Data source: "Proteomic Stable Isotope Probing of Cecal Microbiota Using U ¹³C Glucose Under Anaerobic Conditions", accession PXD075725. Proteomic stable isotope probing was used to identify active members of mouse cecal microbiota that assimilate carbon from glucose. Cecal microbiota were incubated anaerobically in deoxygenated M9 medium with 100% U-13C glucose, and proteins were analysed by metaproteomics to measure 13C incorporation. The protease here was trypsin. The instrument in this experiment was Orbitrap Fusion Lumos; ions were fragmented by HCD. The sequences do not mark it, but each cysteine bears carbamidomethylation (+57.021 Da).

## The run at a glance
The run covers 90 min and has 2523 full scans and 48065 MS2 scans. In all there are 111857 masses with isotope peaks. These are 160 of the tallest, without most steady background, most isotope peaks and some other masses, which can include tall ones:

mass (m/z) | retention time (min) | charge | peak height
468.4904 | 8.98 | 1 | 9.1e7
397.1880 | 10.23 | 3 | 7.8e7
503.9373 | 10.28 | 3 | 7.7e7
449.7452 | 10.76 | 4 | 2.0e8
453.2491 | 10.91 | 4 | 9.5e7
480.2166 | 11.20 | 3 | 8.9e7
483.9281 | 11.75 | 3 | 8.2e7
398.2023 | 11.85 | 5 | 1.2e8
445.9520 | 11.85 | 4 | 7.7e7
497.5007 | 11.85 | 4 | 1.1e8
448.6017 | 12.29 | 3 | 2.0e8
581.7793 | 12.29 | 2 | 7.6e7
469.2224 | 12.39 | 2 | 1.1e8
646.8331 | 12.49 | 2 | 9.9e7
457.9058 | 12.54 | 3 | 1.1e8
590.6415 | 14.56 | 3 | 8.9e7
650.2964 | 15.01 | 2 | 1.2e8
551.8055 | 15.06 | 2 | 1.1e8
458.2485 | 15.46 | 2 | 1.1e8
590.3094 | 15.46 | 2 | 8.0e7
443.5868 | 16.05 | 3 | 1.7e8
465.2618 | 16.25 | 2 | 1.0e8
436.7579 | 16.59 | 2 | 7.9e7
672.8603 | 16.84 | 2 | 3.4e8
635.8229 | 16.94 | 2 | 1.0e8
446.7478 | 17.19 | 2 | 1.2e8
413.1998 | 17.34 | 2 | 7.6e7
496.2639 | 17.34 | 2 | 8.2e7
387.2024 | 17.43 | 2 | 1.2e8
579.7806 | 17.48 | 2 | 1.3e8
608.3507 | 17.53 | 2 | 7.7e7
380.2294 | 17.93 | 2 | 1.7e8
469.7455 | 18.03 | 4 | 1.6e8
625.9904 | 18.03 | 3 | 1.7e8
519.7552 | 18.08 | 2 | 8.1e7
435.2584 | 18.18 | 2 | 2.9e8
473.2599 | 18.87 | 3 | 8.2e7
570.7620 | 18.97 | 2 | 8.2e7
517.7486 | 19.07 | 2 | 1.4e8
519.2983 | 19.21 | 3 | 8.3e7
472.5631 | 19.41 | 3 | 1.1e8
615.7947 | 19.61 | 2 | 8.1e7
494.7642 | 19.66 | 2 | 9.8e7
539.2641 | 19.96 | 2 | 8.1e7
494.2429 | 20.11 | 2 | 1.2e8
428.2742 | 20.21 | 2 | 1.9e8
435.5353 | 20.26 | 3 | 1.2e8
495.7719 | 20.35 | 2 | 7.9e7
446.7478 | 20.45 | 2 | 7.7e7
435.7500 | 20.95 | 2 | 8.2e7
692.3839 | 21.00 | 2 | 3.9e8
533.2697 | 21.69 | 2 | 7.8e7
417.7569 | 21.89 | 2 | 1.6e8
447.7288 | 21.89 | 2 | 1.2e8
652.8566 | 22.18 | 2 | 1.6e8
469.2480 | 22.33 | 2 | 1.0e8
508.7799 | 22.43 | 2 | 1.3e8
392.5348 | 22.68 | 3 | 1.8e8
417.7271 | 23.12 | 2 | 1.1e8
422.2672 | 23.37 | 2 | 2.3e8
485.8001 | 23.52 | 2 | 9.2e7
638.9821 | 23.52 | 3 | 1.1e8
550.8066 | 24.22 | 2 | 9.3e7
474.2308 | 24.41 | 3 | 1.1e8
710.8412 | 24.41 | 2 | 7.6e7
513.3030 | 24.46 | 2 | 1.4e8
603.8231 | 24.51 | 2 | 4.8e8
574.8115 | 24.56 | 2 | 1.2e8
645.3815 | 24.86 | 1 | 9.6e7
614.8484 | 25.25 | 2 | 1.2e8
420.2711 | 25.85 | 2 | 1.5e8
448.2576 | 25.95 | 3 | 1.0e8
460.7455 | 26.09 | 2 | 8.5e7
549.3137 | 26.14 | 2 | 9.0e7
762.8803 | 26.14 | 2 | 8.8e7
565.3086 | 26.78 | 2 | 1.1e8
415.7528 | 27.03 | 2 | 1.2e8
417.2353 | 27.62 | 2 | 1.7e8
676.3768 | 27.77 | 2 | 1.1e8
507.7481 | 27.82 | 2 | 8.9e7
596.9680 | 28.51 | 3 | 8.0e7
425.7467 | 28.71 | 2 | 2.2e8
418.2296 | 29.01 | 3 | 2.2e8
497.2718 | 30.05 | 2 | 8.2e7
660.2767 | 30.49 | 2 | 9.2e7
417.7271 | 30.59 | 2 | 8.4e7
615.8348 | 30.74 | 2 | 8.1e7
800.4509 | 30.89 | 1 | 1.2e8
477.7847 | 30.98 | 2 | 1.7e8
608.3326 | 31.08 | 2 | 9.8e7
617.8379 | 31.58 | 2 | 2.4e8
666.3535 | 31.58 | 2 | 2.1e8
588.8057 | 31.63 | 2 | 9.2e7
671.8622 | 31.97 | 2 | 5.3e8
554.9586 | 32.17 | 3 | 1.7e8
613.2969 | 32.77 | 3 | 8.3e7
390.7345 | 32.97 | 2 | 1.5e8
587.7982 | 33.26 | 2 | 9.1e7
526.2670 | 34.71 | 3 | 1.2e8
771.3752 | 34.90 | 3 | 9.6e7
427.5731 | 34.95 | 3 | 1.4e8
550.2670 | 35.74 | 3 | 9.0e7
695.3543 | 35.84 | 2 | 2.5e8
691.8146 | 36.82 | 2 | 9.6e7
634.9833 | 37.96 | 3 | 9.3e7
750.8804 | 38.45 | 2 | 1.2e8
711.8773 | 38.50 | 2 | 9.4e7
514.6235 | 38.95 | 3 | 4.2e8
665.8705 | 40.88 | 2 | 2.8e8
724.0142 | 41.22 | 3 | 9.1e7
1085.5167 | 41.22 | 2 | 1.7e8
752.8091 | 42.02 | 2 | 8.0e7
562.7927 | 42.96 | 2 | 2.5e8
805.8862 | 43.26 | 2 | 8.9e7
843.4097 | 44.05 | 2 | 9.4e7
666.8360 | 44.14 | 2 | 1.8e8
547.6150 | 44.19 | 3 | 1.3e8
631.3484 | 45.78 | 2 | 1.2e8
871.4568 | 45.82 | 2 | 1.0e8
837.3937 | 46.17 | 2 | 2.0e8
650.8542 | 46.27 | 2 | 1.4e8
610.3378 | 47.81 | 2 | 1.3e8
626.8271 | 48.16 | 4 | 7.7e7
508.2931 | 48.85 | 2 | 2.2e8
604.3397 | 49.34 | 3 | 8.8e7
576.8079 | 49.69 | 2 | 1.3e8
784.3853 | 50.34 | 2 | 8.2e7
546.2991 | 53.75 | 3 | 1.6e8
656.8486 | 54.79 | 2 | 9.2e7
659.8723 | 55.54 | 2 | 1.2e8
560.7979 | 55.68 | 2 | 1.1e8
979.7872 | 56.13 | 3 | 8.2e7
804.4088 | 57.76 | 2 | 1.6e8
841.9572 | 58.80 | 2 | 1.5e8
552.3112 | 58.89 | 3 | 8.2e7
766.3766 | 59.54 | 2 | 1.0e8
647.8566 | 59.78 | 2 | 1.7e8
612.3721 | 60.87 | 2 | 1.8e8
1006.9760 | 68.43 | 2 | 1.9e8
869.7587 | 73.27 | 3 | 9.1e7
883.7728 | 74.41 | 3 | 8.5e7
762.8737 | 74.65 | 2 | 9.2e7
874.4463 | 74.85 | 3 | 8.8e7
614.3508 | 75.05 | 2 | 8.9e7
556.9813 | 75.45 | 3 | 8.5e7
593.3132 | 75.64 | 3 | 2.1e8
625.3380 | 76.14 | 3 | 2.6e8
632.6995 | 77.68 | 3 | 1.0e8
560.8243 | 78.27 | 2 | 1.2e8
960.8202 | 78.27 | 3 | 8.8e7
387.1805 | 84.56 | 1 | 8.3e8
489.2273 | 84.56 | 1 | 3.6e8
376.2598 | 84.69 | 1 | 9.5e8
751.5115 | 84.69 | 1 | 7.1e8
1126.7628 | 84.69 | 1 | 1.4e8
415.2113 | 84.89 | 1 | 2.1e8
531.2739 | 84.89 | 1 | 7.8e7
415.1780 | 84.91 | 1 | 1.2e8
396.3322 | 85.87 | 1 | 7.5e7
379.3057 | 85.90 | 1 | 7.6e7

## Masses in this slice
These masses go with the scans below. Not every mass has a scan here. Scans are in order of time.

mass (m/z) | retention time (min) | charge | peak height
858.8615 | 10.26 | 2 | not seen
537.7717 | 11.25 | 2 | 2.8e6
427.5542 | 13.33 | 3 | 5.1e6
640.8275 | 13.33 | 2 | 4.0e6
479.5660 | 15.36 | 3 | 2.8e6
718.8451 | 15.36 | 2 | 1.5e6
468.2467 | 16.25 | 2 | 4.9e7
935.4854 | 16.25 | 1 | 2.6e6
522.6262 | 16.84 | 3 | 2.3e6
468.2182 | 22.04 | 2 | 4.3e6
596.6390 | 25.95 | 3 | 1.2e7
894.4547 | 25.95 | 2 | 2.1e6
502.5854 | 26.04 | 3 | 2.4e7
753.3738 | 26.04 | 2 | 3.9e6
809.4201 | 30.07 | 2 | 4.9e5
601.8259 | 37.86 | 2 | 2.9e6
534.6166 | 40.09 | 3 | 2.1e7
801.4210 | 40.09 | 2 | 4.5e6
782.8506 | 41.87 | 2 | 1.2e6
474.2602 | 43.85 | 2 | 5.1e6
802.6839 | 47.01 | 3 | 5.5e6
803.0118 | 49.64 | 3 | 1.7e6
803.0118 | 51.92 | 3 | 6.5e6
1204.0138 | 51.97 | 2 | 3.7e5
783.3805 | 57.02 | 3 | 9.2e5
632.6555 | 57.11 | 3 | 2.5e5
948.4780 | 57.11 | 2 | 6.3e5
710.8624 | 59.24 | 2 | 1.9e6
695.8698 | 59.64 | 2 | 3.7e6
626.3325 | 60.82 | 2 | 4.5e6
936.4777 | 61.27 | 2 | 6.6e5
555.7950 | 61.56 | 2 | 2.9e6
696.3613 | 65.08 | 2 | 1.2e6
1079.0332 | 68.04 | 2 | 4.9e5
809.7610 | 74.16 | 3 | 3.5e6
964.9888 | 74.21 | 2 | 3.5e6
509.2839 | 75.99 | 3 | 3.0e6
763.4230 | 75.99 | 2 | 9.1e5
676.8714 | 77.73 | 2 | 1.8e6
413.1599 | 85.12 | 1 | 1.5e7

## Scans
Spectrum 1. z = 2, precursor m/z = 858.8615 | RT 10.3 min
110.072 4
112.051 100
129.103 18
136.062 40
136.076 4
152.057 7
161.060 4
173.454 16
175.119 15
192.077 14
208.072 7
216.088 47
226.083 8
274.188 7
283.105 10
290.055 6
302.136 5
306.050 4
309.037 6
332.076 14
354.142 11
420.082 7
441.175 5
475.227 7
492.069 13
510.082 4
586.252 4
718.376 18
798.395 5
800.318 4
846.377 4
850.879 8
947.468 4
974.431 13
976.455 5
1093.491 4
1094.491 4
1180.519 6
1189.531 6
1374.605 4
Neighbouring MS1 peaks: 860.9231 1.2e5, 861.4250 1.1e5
Best hit: (-17.03)-QGGGASSSQGADQQNADR (99%)
Ions assigned:
- y1, 175.12
- y9, 974.43
- b5, 354.14
- b4, 283.11
- b3, 226.08
- b3-H2O, 208.07
- y4, 475.23
- y11, 1189.53
- b6, 441.18
- b10, 800.32
- y7, 846.38

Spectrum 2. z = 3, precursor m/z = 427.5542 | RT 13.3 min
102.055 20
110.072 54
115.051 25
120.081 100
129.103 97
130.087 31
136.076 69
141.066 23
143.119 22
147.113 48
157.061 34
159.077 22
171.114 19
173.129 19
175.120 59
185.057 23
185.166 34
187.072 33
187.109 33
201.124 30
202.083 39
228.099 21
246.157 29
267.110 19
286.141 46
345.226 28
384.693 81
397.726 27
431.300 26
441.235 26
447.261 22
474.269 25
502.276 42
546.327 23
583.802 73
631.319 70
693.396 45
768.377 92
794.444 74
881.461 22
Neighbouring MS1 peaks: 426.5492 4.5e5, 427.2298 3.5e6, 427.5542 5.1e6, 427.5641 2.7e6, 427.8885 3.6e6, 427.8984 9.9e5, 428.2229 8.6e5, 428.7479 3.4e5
Best hit: SNADVTFDKGVK (99%)
Ions assigned:
- imm(F), 120.08
- y1-H2O, 129.10
- y7, 794.44
- y1, 147.11
- int. ADV, 286.14
- y6, 693.40
- b2, 202.08
- y1-NH3, 130.09
- y7^2, 397.73
- y4, 431.30
- b2-NH3, 185.06
- y5, 546.33
- y8^2, 447.26

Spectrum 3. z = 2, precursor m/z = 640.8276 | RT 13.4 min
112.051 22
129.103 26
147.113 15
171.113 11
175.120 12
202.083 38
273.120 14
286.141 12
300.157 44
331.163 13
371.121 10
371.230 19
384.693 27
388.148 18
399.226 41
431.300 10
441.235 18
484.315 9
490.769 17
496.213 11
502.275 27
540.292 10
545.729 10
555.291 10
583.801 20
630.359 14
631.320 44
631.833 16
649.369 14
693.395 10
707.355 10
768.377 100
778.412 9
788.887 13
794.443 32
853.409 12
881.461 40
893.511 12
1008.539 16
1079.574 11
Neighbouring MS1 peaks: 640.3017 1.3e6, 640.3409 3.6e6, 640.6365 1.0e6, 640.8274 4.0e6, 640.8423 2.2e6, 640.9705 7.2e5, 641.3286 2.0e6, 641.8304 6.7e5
The same neutral mass as scan 2, in a different charge state and at about the same time. Recurring here: scan 2's b2, y1, y4, y6 and y7.
Best hit: SNADVTFDKGVK (99%)
Ions assigned:
- b2, 202.08
- y7, 794.44
- y1-H2O, 129.10
- b4, 388.15
- y9, 1008.54
- y1, 147.11
- b3, 273.12
- y8, 893.51
- int. ADV, 286.14
- y10, 1079.57
- y4, 431.30
- y10^2, 540.29
- y6, 693.40
- b4-NH3, 371.12

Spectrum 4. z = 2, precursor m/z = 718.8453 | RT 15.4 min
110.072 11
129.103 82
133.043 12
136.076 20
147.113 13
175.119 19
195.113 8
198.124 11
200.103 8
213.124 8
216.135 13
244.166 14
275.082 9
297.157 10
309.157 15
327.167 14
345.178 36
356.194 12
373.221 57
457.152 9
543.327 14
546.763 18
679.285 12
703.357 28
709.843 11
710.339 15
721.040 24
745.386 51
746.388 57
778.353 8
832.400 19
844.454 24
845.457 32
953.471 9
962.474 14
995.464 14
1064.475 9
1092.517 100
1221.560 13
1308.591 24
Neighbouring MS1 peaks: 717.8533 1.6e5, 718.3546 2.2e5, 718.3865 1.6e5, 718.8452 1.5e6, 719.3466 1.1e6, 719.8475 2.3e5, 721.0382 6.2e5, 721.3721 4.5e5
Best hit: KSEPYECGIPTR (99%)
Ions assigned:
- y9, 1092.52
- y3, 373.22
- b3, 345.18
- y6, 703.36
- y11, 1308.59
- imm(Y), 136.08
- y7, 832.40
- y1, 175.12
- y9^2, 546.76
- precursor-NH3^2, 710.34
- y5, 543.33
- b3-H2O, 327.17
- y8, 995.46
- y10, 1221.56
- b2, 216.14
- imm(C(cam)), 133.04
- y3-NH3, 356.19
- precursor-H2O^2, 709.84
- b2-H2O, 198.12
- b9, 1064.48

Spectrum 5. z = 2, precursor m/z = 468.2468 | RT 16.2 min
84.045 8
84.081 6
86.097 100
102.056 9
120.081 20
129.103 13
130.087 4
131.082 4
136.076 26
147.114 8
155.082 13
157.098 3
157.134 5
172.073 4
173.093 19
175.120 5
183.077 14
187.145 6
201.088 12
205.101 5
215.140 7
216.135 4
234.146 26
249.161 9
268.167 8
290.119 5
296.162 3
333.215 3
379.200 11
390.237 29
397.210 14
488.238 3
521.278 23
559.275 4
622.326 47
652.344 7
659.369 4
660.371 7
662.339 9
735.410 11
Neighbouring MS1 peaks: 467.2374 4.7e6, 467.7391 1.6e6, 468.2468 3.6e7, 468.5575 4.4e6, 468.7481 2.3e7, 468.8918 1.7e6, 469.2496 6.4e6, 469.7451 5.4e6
Best hit: EAITMGVSK (99%)
Ions assigned:
- imm(L/I), 86.10
- y6, 622.33
- y4, 390.24
- y2, 234.15
- y5, 521.28
- a2, 173.09
- b4-H2O, 397.21
- b2-H2O, 183.08
- y1-H2O, 129.10
- b2, 201.09
- y7, 735.41
- a1, 102.06
- y1, 147.11
- imm(E-H2O), 84.05
- int. IT, 215.14
- int. IT-CO, 187.15
- imm(K-NH3), 84.08
- int. TMG, 290.12
- y1-NH3, 130.09
- y2-H2O, 216.14
- b3-H2O, 296.16
- y3, 333.22
- int. GV, 157.10

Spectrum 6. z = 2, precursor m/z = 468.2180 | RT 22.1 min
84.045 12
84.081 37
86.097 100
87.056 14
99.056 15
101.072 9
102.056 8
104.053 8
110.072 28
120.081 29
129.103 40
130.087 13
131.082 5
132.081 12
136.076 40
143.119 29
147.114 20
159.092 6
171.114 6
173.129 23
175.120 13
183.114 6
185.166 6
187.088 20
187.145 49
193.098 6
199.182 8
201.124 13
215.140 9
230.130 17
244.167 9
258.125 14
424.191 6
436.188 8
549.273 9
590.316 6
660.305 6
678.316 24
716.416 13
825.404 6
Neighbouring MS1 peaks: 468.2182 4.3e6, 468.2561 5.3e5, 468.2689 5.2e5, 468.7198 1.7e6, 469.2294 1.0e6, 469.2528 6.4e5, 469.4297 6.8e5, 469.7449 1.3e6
Best hit: AWEICEK (98%)
Ions assigned:
- imm(L/I), 86.10
- y1-H2O, 129.10
- imm(K-NH3), 84.08
- y5, 678.32
- y1, 147.11
- a2, 230.13
- b2, 258.13
- y1-NH3, 130.09
- imm(E-H2O), 84.05
- y4, 549.27
- y3, 436.19
- imm(E), 102.06
- imm(W), 159.09
- y6-NH3^2, 424.19
- y5-H2O, 660.31

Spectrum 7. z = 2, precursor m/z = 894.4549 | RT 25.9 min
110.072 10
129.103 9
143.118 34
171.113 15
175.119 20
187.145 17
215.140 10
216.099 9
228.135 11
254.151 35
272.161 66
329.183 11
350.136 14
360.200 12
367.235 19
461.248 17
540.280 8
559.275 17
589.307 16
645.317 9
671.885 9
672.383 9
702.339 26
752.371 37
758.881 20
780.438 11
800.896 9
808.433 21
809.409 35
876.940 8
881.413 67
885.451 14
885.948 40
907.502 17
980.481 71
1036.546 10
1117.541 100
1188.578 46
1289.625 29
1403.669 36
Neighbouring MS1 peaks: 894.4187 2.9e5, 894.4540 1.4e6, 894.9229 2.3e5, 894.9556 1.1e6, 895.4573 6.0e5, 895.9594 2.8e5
Best hit: GITINTAHVEYQTANR (99%)
Ions assigned:
- y9, 1117.54
- y8, 980.48
- y7, 881.41
- b3, 272.16
- y10, 1188.58
- precursor-NH3^2, 885.95
- y6, 752.37
- y12, 1403.67
- y14^2, 809.41
- b3-H2O, 254.15
- a2, 143.12
- y11, 1289.63
- y12^2, 702.34
- b8, 808.43
- y1, 175.12
- y13^2, 758.88
- b4-H2O, 367.24
- int. IT-CO, 187.15
- y9^2, 559.28
- y4, 461.25
- b9, 907.50
- y5, 589.31
- b2, 171.11
- precursor-H2O^2, 885.45
- y3, 360.20
- int. TIN, 329.18
- a8, 780.44
- int. IN, 228.14
- b10, 1036.55
- int. IT, 215.14
- imm(H), 110.07
- y11^2, 645.32
- y14-NH3^2, 800.90
- int. NT, 216.10

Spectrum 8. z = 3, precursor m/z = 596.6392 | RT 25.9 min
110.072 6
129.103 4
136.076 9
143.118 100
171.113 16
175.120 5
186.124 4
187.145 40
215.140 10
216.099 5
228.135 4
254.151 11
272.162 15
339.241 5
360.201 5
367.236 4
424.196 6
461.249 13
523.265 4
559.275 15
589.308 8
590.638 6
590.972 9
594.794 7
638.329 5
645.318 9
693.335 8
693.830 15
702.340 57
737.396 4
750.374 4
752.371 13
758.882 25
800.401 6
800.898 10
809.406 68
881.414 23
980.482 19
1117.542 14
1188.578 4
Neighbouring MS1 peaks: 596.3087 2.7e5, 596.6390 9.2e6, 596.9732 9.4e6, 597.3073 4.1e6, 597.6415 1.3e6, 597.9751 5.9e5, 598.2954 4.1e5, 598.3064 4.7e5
The same neutral mass as scan 7, at another charge and at about the same time. Recurring here: that scan's y8, y9, y9^2, y10, y11^2, y12^2, y13^2 and y14^2.
Best hit: GITINTAHVEYQTANR (99%)
Ions assigned:
- a2, 143.12
- y14^2, 809.41
- y12^2, 702.34
- int. IT-CO, 187.15
- y13^2, 758.88
- y7, 881.41
- y8, 980.48
- b2, 171.11
- b3, 272.16
- y9^2, 559.28
- y12-NH3^2, 693.83
- y9, 1117.54
- y4, 461.25
- y6, 752.37
- b3-H2O, 254.15
- y14-NH3^2, 800.90
- int. IT, 215.14
- y11^2, 645.32
- imm(Y), 136.08
- precursor-H2O^3+i, 590.97
- y5, 589.31
- y12-H2O^2, 693.34
- y10^2, 594.79
- precursor-H2O^3, 590.64
- imm(H), 110.07
- y14-H2O^2, 800.40
- int. NTAH, 424.20
- y3, 360.20
- y1, 175.12
- int. NT, 216.10
- b4-H2O, 367.24
- y10, 1188.58
- b14^2, 750.37
- int. IN, 228.14

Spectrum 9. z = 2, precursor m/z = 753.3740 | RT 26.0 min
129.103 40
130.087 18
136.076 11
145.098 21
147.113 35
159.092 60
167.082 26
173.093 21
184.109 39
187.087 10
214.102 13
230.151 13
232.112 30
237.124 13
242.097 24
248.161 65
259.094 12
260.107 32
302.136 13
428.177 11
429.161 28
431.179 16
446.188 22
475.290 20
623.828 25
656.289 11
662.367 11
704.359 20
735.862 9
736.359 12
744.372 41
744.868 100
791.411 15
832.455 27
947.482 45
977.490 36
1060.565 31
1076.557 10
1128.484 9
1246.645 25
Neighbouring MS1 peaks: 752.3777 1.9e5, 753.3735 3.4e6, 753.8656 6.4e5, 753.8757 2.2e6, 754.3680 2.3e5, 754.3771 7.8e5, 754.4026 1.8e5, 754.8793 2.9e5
Best hit: QMWLDKNDNITK (99%)
Ions assigned:
- precursor-NH3^2, 744.87
- y2, 248.16
- imm(W), 159.09
- y8, 947.48
- precursor-H2O^2, 744.37
- y1-H2O, 129.10
- y1, 147.11
- b2, 260.11
- y9, 1060.57
- a2, 232.11
- b3-NH3, 429.16
- y7, 832.46
- y10, 1246.65
- y10^2, 623.83
- b2-H2O, 242.10
- b3, 446.19
- y4, 475.29
- y6, 704.36
- y1-NH3, 130.09
- y2-H2O, 230.15
- b5-H2O, 656.29
- b3-H2O, 428.18
- b9-NH3, 1128.48

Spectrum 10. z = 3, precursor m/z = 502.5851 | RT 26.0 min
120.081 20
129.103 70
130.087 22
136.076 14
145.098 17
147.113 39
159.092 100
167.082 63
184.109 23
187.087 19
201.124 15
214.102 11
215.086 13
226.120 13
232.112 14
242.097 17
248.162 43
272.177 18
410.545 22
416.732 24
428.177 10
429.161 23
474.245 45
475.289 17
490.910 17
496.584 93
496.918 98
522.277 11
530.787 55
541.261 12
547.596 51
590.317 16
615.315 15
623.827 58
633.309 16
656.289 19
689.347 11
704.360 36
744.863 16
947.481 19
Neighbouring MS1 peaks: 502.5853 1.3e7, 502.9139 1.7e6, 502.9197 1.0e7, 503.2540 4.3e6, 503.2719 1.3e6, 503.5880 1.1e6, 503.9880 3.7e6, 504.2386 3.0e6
The same neutral mass as scan 9, at another charge and at about the same time. Recurring here: that scan's y1, y2, y4, y6, y8 and y10^2.
Best hit: QMWLDKNDNITK (99%)
Ions assigned:
- imm(W), 159.09
- precursor-H2O^3+i, 496.92
- precursor-H2O^3, 496.58
- y1-H2O, 129.10
- y10^2, 623.83
- y9^2, 530.79
- y8^2, 474.25
- y2, 248.16
- y1, 147.11
- y6, 704.36
- y7^2, 416.73
- b3-NH3, 429.16
- y1-NH3, 130.09
- b5-H2O, 656.29
- y8, 947.48
- b2-H2O, 242.10
- y4, 475.29
- y5, 590.32
- y10-NH3^2, 615.32
- a2, 232.11
- b4-H2O, 541.26
- y9-NH3^2, 522.28
- y11^2, 689.35
- b3-H2O, 428.18

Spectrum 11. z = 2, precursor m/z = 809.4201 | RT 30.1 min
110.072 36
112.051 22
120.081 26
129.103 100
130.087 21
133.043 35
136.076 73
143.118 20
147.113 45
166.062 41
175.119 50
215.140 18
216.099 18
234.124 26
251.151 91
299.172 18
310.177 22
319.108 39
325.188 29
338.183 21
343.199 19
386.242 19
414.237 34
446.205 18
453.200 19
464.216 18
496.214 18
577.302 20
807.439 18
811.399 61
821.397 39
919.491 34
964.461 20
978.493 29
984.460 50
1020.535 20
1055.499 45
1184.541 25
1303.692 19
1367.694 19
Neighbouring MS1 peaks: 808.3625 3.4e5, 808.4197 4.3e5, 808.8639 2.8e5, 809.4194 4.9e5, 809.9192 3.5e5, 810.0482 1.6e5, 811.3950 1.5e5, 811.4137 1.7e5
Best hit: IHSM(+15.99)LTPVNADLYK (90%)
Ions assigned:
- y1-H2O, 129.10
- b2, 251.15
- imm(Y), 136.08
- y1, 147.11
- imm(H), 110.07
- y8, 919.49
- y2, 310.18
- y1-NH3, 130.09
- b3, 338.18
- y9, 1020.54
- y12, 1367.69
- y12-CH4SO, 1303.69
Likely interfering peptide: TGCLEAYCSATGVAR, charge 2, m/z 808.36; its peaks: y1 175.12, b3 319.11, y8 821.40, y9 984.46, y10 1055.50, y11 1184.54

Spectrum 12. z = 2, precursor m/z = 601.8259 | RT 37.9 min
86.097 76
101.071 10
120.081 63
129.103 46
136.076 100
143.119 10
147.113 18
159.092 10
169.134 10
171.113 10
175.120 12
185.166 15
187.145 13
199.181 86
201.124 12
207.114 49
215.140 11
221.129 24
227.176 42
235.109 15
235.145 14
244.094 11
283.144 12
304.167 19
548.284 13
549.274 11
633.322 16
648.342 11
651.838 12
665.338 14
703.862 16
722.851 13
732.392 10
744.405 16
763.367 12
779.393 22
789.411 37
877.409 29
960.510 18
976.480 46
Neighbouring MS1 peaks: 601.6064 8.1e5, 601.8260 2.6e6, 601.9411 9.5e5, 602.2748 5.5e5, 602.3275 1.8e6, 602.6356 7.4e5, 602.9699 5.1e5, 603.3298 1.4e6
Best hit: LIVNDVECIK (75%); or LIVNDVECLK (20%)
Leucine and isoleucine cannot be told apart here.
Ions assigned under the best match:
- a2, 199.18
- imm(L/I), 86.10
- y1-H2O, 129.10
- y8, 976.48
- b2, 227.18
- y7, 877.41
- y1, 147.11
- y6, 763.37
- y4, 549.27
- y5, 648.34

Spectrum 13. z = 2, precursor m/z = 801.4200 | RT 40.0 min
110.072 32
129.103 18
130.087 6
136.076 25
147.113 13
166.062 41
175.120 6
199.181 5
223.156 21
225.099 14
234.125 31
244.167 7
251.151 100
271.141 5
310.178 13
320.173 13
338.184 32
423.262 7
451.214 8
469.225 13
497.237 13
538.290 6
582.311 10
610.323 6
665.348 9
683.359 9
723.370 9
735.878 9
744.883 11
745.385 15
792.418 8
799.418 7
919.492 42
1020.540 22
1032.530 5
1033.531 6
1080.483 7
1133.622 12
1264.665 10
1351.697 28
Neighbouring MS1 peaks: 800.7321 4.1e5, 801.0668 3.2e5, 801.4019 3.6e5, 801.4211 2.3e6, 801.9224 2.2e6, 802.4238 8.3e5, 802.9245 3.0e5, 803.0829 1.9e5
Compared with scan 11, this peptide measures about 16.00 Da lighter. The peaks in common include that scan's b2, b3, y1, y2, y8 and y9. Moved by the same mass: that scan's y12 to 1351.70.
Best hit: IHSMLTPVNADLYK (99%)
Ions assigned:
- b2, 251.15
- y8, 919.49
- b3, 338.18
- imm(H), 110.07
- y12, 1351.70
- imm(Y), 136.08
- y9, 1020.54
- a2, 223.16
- y1-H2O, 129.10
- y13^2+i, 745.39
- int. HS, 225.10
- int. PVNAD, 497.24
- b4, 469.23
- y2, 310.18
- y1, 147.11
- b3-H2O, 320.17
- y10, 1133.62
- y13^2, 744.88
- y11, 1264.67
- b5, 582.31
- y13-H2O^2, 735.88
- b6-H2O, 665.35
- b6, 683.36
- y6, 723.37
- precursor-H2O^2, 792.42
- b4-H2O, 451.21
- y3, 423.26
- y4, 538.29
- int. PVNADL, 610.32
- y1-NH3, 130.09

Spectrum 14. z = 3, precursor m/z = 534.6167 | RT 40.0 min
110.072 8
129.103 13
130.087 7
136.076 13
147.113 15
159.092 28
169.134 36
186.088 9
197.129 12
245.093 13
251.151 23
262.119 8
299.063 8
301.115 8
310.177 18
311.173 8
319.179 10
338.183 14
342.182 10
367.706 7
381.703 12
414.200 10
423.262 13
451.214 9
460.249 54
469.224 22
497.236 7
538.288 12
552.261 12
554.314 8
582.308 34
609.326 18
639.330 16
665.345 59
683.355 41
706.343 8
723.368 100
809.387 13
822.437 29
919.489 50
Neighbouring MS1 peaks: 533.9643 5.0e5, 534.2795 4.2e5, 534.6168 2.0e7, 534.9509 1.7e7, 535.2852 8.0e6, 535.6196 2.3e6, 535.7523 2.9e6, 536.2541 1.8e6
The same neutral mass as scan 13, at another charge and at about the same time. The peaks in common include that scan's b5, b6, y1, y2, y3, y4, y6 and y8.
Best hit: IHSMLTPVNADLYK (99%)
Ions assigned:
- y6, 723.37
- b6-H2O, 665.35
- y8^2, 460.25
- y8, 919.49
- b6, 683.36
- int. PV-CO, 169.13
- b5, 582.31
- y7, 822.44
- b2, 251.15
- b4, 469.22
- y5, 609.33
- y2, 310.18
- y1, 147.11
- b3, 338.18
- y1-H2O, 129.10
- y3, 423.26
- imm(Y), 136.08
- y4, 538.29
- int. PV, 197.13
- b7-H2O^2, 381.70
- int. NADL, 414.20
- b6^2, 342.18
- b4-H2O, 451.21
- int. NA, 186.09
- a5, 554.31
- imm(H), 110.07
- int. NAD, 301.12
- y6-NH3, 706.34
- int. PVN, 311.17
- int. PVNAD, 497.24
- y1-NH3, 130.09

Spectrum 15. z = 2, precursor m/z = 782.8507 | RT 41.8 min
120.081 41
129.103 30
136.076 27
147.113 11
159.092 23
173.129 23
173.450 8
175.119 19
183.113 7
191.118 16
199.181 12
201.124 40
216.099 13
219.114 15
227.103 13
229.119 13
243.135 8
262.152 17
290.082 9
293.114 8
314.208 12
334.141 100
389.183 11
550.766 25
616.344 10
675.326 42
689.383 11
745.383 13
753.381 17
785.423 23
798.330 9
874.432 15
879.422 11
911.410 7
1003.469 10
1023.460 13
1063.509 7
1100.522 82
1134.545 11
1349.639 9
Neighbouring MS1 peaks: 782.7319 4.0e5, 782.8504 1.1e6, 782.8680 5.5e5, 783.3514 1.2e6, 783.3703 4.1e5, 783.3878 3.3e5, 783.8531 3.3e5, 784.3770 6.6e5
Best hit: FADMPEEEAAEVAR (99%)
Ions assigned:
- b3, 334.14
- y10, 1100.52
- imm(F), 120.08
- int. EV-CO, 201.12
- y10^2, 550.77
- y1, 175.12
- a2, 191.12
- b2, 219.11
- y8, 874.43
- int. EV, 229.12
- y7, 745.38
- int. PE, 227.10
- y9, 1003.47
- y6, 616.34

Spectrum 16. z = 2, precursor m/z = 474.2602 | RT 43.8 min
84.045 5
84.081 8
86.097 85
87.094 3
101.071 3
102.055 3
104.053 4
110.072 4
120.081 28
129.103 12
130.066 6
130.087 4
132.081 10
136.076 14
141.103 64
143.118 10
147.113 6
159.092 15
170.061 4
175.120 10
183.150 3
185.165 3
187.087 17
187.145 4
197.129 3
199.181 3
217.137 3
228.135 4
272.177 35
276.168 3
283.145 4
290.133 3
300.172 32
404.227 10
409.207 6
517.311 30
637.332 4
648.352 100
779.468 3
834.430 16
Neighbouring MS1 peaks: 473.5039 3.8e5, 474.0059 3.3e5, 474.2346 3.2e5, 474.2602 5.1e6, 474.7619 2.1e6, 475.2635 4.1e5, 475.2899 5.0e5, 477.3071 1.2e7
Best hit: LWMLQTR (99%)
Ions assigned:
- y5, 648.35
- imm(L/I), 86.10
- a2, 272.18
- b2, 300.17
- y4, 517.31
- y6, 834.43
- imm(W), 159.09
- y3, 404.23
- y1, 175.12
- y6-NH3^2, 409.21
- imm(Q-NH3), 84.05
- imm(M), 104.05
- y2, 276.17
- imm(Q), 101.07

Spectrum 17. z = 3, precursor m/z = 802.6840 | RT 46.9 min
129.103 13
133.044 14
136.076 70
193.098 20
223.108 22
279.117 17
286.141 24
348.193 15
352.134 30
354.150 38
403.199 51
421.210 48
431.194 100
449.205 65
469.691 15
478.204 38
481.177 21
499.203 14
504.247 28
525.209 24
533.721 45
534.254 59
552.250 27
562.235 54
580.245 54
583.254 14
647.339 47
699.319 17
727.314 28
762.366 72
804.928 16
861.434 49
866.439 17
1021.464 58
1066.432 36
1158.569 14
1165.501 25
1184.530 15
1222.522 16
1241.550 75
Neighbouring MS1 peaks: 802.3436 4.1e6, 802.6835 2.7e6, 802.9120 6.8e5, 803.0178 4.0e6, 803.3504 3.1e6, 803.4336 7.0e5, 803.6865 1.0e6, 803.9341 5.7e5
Best hit: SANGNHENNQVGYCVDLPMMR (90%)
Ions assigned:
- y10, 1241.55
- y6, 762.37
- imm(Y), 136.08
- y4, 534.25
- y8, 1021.46
- y7, 861.43
- y5, 647.34
- b10^2, 533.72
- b10, 1066.43
- b11, 1165.50
- b10-NH3^2, 525.21
- b12, 1222.52
- b9^2, 469.69
- y9, 1184.53
- b11^2, 583.25
- imm(C(cam)), 133.04

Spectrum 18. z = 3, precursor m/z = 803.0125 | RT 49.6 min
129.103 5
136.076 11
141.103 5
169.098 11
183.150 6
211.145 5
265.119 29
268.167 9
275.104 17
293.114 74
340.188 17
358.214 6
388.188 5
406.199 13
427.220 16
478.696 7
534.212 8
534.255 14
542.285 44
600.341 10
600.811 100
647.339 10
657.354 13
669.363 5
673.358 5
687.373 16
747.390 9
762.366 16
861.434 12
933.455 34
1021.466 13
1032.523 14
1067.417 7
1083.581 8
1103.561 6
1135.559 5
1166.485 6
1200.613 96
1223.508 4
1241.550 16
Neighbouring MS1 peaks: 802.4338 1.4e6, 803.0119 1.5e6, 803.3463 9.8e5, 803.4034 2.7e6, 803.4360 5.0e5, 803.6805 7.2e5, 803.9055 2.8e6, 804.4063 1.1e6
Against scan 17, the neutral mass is about 0.99 Da heavier. Recurring here: scan 17's y4, y5, y6, y7, y8 and y10. Shifted by that mass, divided by the ion's charge: scan 17's b10 to 1067.42, b10^2 to 534.21, b11 to 1166.49, b12 to 1223.51.
Best hit: SAN(+0.98)GNHENNQVGYCVDLPMMR (50%); or SANGN(+0.98)HENNQVGYCVDLPMMR (10%); or SANGNHEN(+0.98)NQVGYCVDLPMMR (10%); or SANGNHENN(+0.98)QVGYCVDLPMMR (10%)
Localization is not certain.
Ions assigned under the best match:
- y10, 1241.55
- y6, 762.37
- y4, 534.26
- y8, 1021.47
- y7, 861.43
- imm(Y), 136.08
- y5, 647.34
- b10^2, 534.21
- b10, 1067.42
- b11, 1166.49
- b12, 1223.51

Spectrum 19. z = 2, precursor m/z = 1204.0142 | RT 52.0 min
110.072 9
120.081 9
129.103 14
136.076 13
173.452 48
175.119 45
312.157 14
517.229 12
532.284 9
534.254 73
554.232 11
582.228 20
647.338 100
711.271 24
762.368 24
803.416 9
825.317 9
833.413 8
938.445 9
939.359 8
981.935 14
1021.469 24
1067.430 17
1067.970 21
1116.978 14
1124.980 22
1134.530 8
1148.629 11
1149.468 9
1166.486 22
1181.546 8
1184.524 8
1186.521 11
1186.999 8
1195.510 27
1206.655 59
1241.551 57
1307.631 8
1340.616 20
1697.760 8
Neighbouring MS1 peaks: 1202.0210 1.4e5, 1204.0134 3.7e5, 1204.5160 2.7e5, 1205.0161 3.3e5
Against scan 17, this peptide measures about 0.98 Da heavier. Shared peaks include that scan's y4, y5, y6, y8, y9 and y10. Shifted by that mass: scan 17's b10 to 1067.43, b11 to 1166.49.
Best hit: SANGN(+0.98)HENNQVGYCVDLPMMR (65%); or SAN(+0.98)GNHENNQVGYCVDLPMMR (30%)
Localization is not certain.
Ions assigned under the best match:
- y5, 647.34
- y4, 534.25
- y10, 1241.55
- y1, 175.12
- precursor-NH3^2, 1195.51
- y6, 762.37
- b7, 711.27
- y8, 1021.47
- y19^2, 1124.98
- b11, 1166.49
- y18^2, 1067.97
- y11, 1340.62
- b6, 582.23
- b10, 1067.43
- y16^2, 981.94
- b20^2, 1116.98
- imm(Y), 136.08
- y4-NH3, 517.23
- a6, 554.23
- b8, 825.32
- b11-NH3, 1149.47
- imm(H), 110.07
- b9, 939.36
- y9, 1184.52

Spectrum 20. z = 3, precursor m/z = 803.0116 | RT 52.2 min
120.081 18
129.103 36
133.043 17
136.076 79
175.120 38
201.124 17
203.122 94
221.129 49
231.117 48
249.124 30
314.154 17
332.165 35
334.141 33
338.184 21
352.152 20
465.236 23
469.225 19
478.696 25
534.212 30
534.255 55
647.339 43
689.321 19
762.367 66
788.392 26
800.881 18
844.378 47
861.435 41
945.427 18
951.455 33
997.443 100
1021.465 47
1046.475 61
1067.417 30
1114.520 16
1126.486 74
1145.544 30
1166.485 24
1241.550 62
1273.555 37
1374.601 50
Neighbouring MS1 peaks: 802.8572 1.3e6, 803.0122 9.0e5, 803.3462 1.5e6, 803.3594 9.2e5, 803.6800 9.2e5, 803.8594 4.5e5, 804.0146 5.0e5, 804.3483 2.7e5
Compared with scan 17, the neutral mass is about 0.98 Da heavier. Recurring here: that scan's y4, y5, y6, y7, y8 and y10. Moved by the same mass, divided by the ion's charge: scan 17's b10 to 1067.42, b10^2 to 534.21, b11 to 1166.49.
Best hit: SAN(+0.98)GNHENNQVGYCVDLPMMR (55%); or SANGN(+0.98)HENNQVGYCVDLPMMR (10%); or SANGNHENN(+0.98)QVGYCVDLPMMR (10%); or SANGNHEN(+0.98)NQVGYCVDLPMMR (10%)
Localization is not certain.
Ions assigned under the best match:
- imm(Y), 136.08
- y6, 762.37
- y10, 1241.55
- y4, 534.26
- y8, 1021.47
- y5, 647.34
- y7, 861.44
- y1, 175.12
- b10^2, 534.21
- b10, 1067.42
- b11, 1166.49
- imm(C(cam)), 133.04

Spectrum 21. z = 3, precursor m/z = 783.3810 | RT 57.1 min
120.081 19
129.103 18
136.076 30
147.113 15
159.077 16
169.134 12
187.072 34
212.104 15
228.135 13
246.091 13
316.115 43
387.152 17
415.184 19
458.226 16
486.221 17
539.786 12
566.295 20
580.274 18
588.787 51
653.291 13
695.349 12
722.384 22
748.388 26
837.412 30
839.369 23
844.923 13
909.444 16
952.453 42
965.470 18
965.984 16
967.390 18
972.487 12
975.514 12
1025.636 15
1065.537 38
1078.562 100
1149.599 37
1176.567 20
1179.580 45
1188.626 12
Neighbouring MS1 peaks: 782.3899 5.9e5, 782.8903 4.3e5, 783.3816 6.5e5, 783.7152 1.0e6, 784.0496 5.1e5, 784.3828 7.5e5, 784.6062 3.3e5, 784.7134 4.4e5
Best hit: MNTALEADIFGNVNSTHVTGTR (90%)
Ions assigned:
- imm(F), 120.08
- y18^2, 965.98
- y17^2, 909.44
- y16^2, 844.92
- b2, 246.09
- y13^2, 695.35
- y9, 972.49

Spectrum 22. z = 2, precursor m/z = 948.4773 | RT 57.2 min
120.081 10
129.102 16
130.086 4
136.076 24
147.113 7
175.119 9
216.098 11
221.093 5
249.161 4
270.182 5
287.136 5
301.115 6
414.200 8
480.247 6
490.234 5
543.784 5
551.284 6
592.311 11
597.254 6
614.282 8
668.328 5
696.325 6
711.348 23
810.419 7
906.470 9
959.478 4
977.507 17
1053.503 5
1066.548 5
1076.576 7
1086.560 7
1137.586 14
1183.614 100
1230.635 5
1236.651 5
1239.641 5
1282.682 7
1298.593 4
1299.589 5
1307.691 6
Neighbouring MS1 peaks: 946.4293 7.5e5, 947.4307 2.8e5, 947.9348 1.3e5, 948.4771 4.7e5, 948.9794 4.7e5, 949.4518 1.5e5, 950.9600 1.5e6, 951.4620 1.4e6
Best hit: AENGELVPPPAEEFQIR (90%)
Ions assigned:
- y10, 1183.61
- y10^2, 592.31
- imm(F), 120.08
- y1, 175.12
- int. NGEL, 414.20
- b6, 614.28
- y9, 1086.56
- y11, 1282.68
- b6-NH3, 597.25
- b7-NH3, 696.33
- int. ENG, 301.12
- a3, 287.14
- y9^2, 543.78

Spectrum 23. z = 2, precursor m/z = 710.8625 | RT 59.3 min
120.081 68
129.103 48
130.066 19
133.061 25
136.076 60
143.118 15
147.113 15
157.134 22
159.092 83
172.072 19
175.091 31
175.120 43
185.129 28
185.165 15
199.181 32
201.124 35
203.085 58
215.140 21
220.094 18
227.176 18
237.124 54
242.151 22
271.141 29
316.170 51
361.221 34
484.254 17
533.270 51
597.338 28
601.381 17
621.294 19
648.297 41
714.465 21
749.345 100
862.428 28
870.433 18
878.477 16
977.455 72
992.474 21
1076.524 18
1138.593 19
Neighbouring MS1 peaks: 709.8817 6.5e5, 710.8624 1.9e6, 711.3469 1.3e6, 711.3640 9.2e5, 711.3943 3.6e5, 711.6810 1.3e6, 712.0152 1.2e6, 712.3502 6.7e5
Best hit: MAIITAAQKDMDI (90%)
Ions assigned:
- y6, 749.35
- b2, 203.09
- b3, 316.17
- a2, 175.09
- int. AAQ, 271.14
- y9, 992.47
- y5, 621.29

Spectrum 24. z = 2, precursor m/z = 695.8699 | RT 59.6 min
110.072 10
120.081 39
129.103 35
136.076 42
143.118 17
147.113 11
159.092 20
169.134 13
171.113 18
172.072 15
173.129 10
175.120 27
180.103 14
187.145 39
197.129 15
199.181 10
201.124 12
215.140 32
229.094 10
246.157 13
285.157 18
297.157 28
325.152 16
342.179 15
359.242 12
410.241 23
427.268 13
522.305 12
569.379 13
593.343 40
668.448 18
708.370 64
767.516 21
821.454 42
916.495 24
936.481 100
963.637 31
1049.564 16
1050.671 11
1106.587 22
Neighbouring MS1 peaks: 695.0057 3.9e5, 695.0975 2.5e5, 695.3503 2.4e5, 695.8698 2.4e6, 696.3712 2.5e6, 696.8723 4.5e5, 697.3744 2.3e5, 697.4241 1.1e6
Best hit: LGNGLDIDAYIAR (99%)
Ions assigned:
- y8, 936.48
- y6, 708.37
- imm(Y), 136.08
- y7, 821.45
- y5, 593.34
- y1, 175.12
- y10, 1106.59
- b3, 285.16
- b2, 171.11
- a2, 143.12
- y9, 1049.56
- b4-NH3, 325.15
- b4, 342.18
- int. GN, 172.07
- y2, 246.16
- y4, 522.31
- y3, 359.24
- int. GNG, 229.09

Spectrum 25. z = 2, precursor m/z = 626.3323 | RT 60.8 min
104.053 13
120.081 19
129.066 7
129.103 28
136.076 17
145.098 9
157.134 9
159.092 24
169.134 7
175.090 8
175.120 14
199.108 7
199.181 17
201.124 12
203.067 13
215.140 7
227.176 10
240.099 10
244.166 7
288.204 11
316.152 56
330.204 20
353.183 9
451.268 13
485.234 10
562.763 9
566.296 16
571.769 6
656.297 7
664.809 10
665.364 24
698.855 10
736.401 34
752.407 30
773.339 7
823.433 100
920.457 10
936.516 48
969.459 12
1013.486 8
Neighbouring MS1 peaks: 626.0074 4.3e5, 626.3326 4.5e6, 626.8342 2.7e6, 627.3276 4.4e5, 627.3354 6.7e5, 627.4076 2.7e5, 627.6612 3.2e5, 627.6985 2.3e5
Best hit: SDILSAVDIYR (99%)
Ions assigned:
- y7, 823.43
- b3, 316.15
- y8, 936.52
- y6, 736.40
- y5, 665.36
- imm(Y), 136.08
- int. IL-CO, 199.18
- y4, 566.30
- y1, 175.12
- y3, 451.27
- b2, 203.07
- int. LS, 201.12
- int. IL, 227.18

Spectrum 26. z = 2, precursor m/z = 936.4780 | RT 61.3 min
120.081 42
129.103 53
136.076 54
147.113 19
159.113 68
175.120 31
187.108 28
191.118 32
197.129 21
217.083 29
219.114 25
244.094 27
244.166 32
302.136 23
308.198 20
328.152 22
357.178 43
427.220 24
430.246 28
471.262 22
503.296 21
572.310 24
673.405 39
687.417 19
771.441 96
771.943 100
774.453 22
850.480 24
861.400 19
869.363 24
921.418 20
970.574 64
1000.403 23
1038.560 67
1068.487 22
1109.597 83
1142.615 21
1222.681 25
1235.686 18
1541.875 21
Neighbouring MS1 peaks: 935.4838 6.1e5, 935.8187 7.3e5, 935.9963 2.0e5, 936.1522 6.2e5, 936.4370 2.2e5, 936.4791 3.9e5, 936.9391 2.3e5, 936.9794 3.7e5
Best hit: AFAGSDTLATSYALSAAVR (90%)
Ions assigned:
- y11, 1109.60
- y10, 1038.56
- imm(Y), 136.08
- imm(F), 120.08
- a2, 191.12
- y1, 175.12
- b2, 219.11
- y12, 1222.68
- y8, 850.48
- y5, 503.30
- y7, 687.42

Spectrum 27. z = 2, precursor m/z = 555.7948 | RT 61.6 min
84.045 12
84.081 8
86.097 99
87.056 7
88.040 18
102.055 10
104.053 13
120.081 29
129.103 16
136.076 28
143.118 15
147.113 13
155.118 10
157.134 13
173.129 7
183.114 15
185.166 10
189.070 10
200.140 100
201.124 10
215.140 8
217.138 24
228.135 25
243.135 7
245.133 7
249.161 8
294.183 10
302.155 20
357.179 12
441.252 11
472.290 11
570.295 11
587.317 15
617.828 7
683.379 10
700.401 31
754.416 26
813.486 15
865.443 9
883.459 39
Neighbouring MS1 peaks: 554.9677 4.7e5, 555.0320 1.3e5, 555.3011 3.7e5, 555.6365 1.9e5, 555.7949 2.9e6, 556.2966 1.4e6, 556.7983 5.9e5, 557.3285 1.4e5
Best hit: NLEAIEFFK (99%)
Ions assigned:
- a2, 200.14
- imm(L/I), 86.10
- y7, 883.46
- imm(F), 120.08
- y6, 754.42
- b2, 228.14
- y1-H2O, 129.10
- y1, 147.11
- b3, 357.18
- imm(E-H2O), 84.05
- y4, 570.30
- y3, 441.25
- imm(E), 102.06
- y2, 294.18
- y5, 683.38
- y7-H2O, 865.44
- imm(K-NH3), 84.08
- int. LE-CO, 215.14
- a1, 87.06
- int. LE, 243.14

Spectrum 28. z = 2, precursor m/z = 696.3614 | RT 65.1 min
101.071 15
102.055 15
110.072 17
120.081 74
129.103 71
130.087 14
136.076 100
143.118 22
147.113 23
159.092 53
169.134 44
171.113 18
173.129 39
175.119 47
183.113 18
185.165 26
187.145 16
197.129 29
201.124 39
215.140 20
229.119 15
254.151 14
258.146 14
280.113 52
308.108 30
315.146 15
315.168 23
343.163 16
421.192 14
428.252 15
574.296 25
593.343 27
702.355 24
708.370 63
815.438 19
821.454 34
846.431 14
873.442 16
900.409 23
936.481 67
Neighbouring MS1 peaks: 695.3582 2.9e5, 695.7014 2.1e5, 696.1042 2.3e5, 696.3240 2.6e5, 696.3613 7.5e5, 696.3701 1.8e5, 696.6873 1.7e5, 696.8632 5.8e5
Against scan 24, the neutral mass is about 0.98 Da heavier. Shared peaks include that scan's b2, y1, y5, y6, y7 and y8. Shifted by that mass: scan 24's b4 to 343.16.
Best hit: LGN(+0.98)GLDIDAYIAR (98%)
Ions assigned:
- imm(Y), 136.08
- y8, 936.48
- y6, 708.37
- y1, 175.12
- y7, 821.45
- y5, 593.34
- a4, 315.17
- a2, 143.12
- b2, 171.11
- b4, 343.16
- a3, 258.15

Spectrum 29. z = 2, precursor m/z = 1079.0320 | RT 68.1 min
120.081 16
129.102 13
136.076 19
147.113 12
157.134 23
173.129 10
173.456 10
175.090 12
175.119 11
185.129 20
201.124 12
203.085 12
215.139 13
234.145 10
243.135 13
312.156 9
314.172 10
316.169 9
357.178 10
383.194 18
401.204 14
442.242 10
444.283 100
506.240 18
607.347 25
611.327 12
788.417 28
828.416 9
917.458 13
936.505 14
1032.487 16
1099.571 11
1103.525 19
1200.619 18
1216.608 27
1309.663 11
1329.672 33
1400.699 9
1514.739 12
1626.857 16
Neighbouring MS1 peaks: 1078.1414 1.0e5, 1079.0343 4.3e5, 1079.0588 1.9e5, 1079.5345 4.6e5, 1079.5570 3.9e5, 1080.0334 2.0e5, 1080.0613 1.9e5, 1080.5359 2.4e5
Best hit: ALESLENAETYSELYPSLK (99%)
Ions assigned:
- y4, 444.28
- y11, 1329.67
- y5, 607.35
- a2, 157.13
- b2, 185.13
- imm(Y), 136.08
- b4-H2O, 383.19
- y10, 1200.62
- y8, 936.51
- b4, 401.20
- int. LE, 243.14
- int. LE-CO, 215.14
- y1-H2O, 129.10
- y13, 1514.74
- int. SL, 201.12
- y1, 147.11
- y9, 1099.57
- b3, 314.17
- int. LEN, 357.18
- int. SL-CO, 173.13
- b8, 828.42
- y12, 1400.70

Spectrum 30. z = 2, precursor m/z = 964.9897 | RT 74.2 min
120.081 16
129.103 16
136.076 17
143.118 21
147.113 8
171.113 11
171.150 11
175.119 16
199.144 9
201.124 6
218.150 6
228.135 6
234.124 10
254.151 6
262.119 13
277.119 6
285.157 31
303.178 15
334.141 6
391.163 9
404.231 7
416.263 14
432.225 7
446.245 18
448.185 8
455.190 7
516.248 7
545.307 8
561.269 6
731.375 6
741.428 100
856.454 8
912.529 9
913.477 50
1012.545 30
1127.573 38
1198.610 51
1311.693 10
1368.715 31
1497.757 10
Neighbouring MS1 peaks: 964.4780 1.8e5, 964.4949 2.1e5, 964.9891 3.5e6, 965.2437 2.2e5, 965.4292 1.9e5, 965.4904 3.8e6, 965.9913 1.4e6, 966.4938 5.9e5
Best hit: GINFEGLADVGDPVELGAR (99%)
Ions assigned:
- y7, 741.43
- y12, 1198.61
- y9, 913.48
- y11, 1127.57
- b3, 285.16
- y14, 1368.72
- y10, 1012.55
- a2, 143.12
- imm(F), 120.08
- y1, 175.12
- y3, 303.18
- y4, 416.26
- int. NF, 262.12
- b2, 171.11
- y15, 1497.76
- int. NF-CO, 234.12
- y13, 1311.69
- int. NFE, 391.16
- int. NFEG, 448.19
- y8, 856.45
- y5, 545.31
- a4, 404.23
- b4, 432.23
- b5, 561.27
- int. IN, 228.14
- b7, 731.38
- int. FEG, 334.14
- int. FE, 277.12

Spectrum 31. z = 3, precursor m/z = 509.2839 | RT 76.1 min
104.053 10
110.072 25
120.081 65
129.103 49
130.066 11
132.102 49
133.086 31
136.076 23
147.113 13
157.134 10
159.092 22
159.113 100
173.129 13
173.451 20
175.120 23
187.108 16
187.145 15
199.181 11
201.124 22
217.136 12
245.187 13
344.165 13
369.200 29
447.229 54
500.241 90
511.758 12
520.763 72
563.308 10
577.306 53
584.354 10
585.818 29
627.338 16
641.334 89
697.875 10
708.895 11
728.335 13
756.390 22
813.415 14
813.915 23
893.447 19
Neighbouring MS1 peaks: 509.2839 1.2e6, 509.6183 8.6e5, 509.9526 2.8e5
Best hit: EIRDELHFLQLI (99%)
Ions assigned:
- b10^2, 641.33
- b8^2, 520.76
- imm(F), 120.08
- b7^2, 447.23
- b9^2, 577.31
- y1, 132.10
- imm(H), 110.07
- b6, 756.39
- b7, 893.45
- y2, 245.19
- b8-H2O^2, 511.76
- b11^2, 697.88

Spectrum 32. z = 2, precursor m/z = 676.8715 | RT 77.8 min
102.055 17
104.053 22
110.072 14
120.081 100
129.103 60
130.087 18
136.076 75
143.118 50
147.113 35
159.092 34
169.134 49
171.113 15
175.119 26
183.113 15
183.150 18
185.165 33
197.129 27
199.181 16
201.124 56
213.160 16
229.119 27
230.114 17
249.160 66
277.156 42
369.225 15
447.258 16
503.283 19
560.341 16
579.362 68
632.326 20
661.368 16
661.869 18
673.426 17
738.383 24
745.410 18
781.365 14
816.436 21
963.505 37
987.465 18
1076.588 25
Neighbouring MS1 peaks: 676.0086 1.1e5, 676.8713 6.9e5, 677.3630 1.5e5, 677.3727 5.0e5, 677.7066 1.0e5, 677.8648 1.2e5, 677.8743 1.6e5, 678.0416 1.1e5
Best hit: IYIFNWDILR (80%)
Ions assigned:
- imm(F), 120.08
- imm(Y), 136.08
- a2, 249.16
- b2, 277.16
- y7, 963.51
- imm(W), 159.09
- y1, 175.12
- y8, 1076.59
- y6, 816.44

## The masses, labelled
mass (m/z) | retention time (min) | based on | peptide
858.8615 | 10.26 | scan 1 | (-17.03)-QGGGASSSQGADQQNADR
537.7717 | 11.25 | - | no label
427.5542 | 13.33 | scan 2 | SNADVTFDKGVK
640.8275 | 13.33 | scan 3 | SNADVTFDKGVK
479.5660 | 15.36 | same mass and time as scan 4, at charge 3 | KSEPYECGIPTR
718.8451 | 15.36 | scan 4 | KSEPYECGIPTR
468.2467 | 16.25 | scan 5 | EAITMGVSK
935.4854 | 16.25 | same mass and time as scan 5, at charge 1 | EAITMGVSK
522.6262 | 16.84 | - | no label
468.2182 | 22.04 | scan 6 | AWEICEK
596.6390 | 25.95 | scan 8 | GITINTAHVEYQTANR
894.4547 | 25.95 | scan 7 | GITINTAHVEYQTANR
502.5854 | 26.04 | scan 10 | QMWLDKNDNITK
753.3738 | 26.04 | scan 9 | QMWLDKNDNITK
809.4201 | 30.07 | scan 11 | IHSM(+15.99)LTPVNADLYK
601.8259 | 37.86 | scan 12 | LIVNDVECIK (I or L uncertain)
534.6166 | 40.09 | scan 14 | IHSMLTPVNADLYK
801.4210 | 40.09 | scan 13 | IHSMLTPVNADLYK
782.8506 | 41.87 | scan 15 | FADMPEEEAAEVAR
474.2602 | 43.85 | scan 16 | LWMLQTR
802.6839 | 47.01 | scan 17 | SANGNHENNQVGYCVDLPMMR
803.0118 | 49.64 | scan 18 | SAN(+0.98)GNHENNQVGYCVDLPMMR (uncertain)
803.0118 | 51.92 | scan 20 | SAN(+0.98)GNHENNQVGYCVDLPMMR (uncertain)
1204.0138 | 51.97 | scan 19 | SANGN(+0.98)HENNQVGYCVDLPMMR (site uncertain)
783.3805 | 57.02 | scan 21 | MNTALEADIFGNVNSTHVTGTR
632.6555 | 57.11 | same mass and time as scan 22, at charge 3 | AENGELVPPPAEEFQIR
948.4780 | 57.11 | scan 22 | AENGELVPPPAEEFQIR
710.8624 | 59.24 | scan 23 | MAIITAAQKDMDI
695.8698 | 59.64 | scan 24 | LGNGLDIDAYIAR
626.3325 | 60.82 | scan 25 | SDILSAVDIYR
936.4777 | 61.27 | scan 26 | AFAGSDTLATSYALSAAVR
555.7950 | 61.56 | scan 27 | NLEAIEFFK
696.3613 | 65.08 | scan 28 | LGN(+0.98)GLDIDAYIAR
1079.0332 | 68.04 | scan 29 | ALESLENAETYSELYPSLK
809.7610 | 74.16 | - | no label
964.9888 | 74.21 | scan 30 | GINFEGLADVGDPVELGAR
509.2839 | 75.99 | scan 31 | EIRDELHFLQLI
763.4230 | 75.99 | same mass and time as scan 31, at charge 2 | EIRDELHFLQLI
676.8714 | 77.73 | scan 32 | IYIFNWDILR (uncertain)
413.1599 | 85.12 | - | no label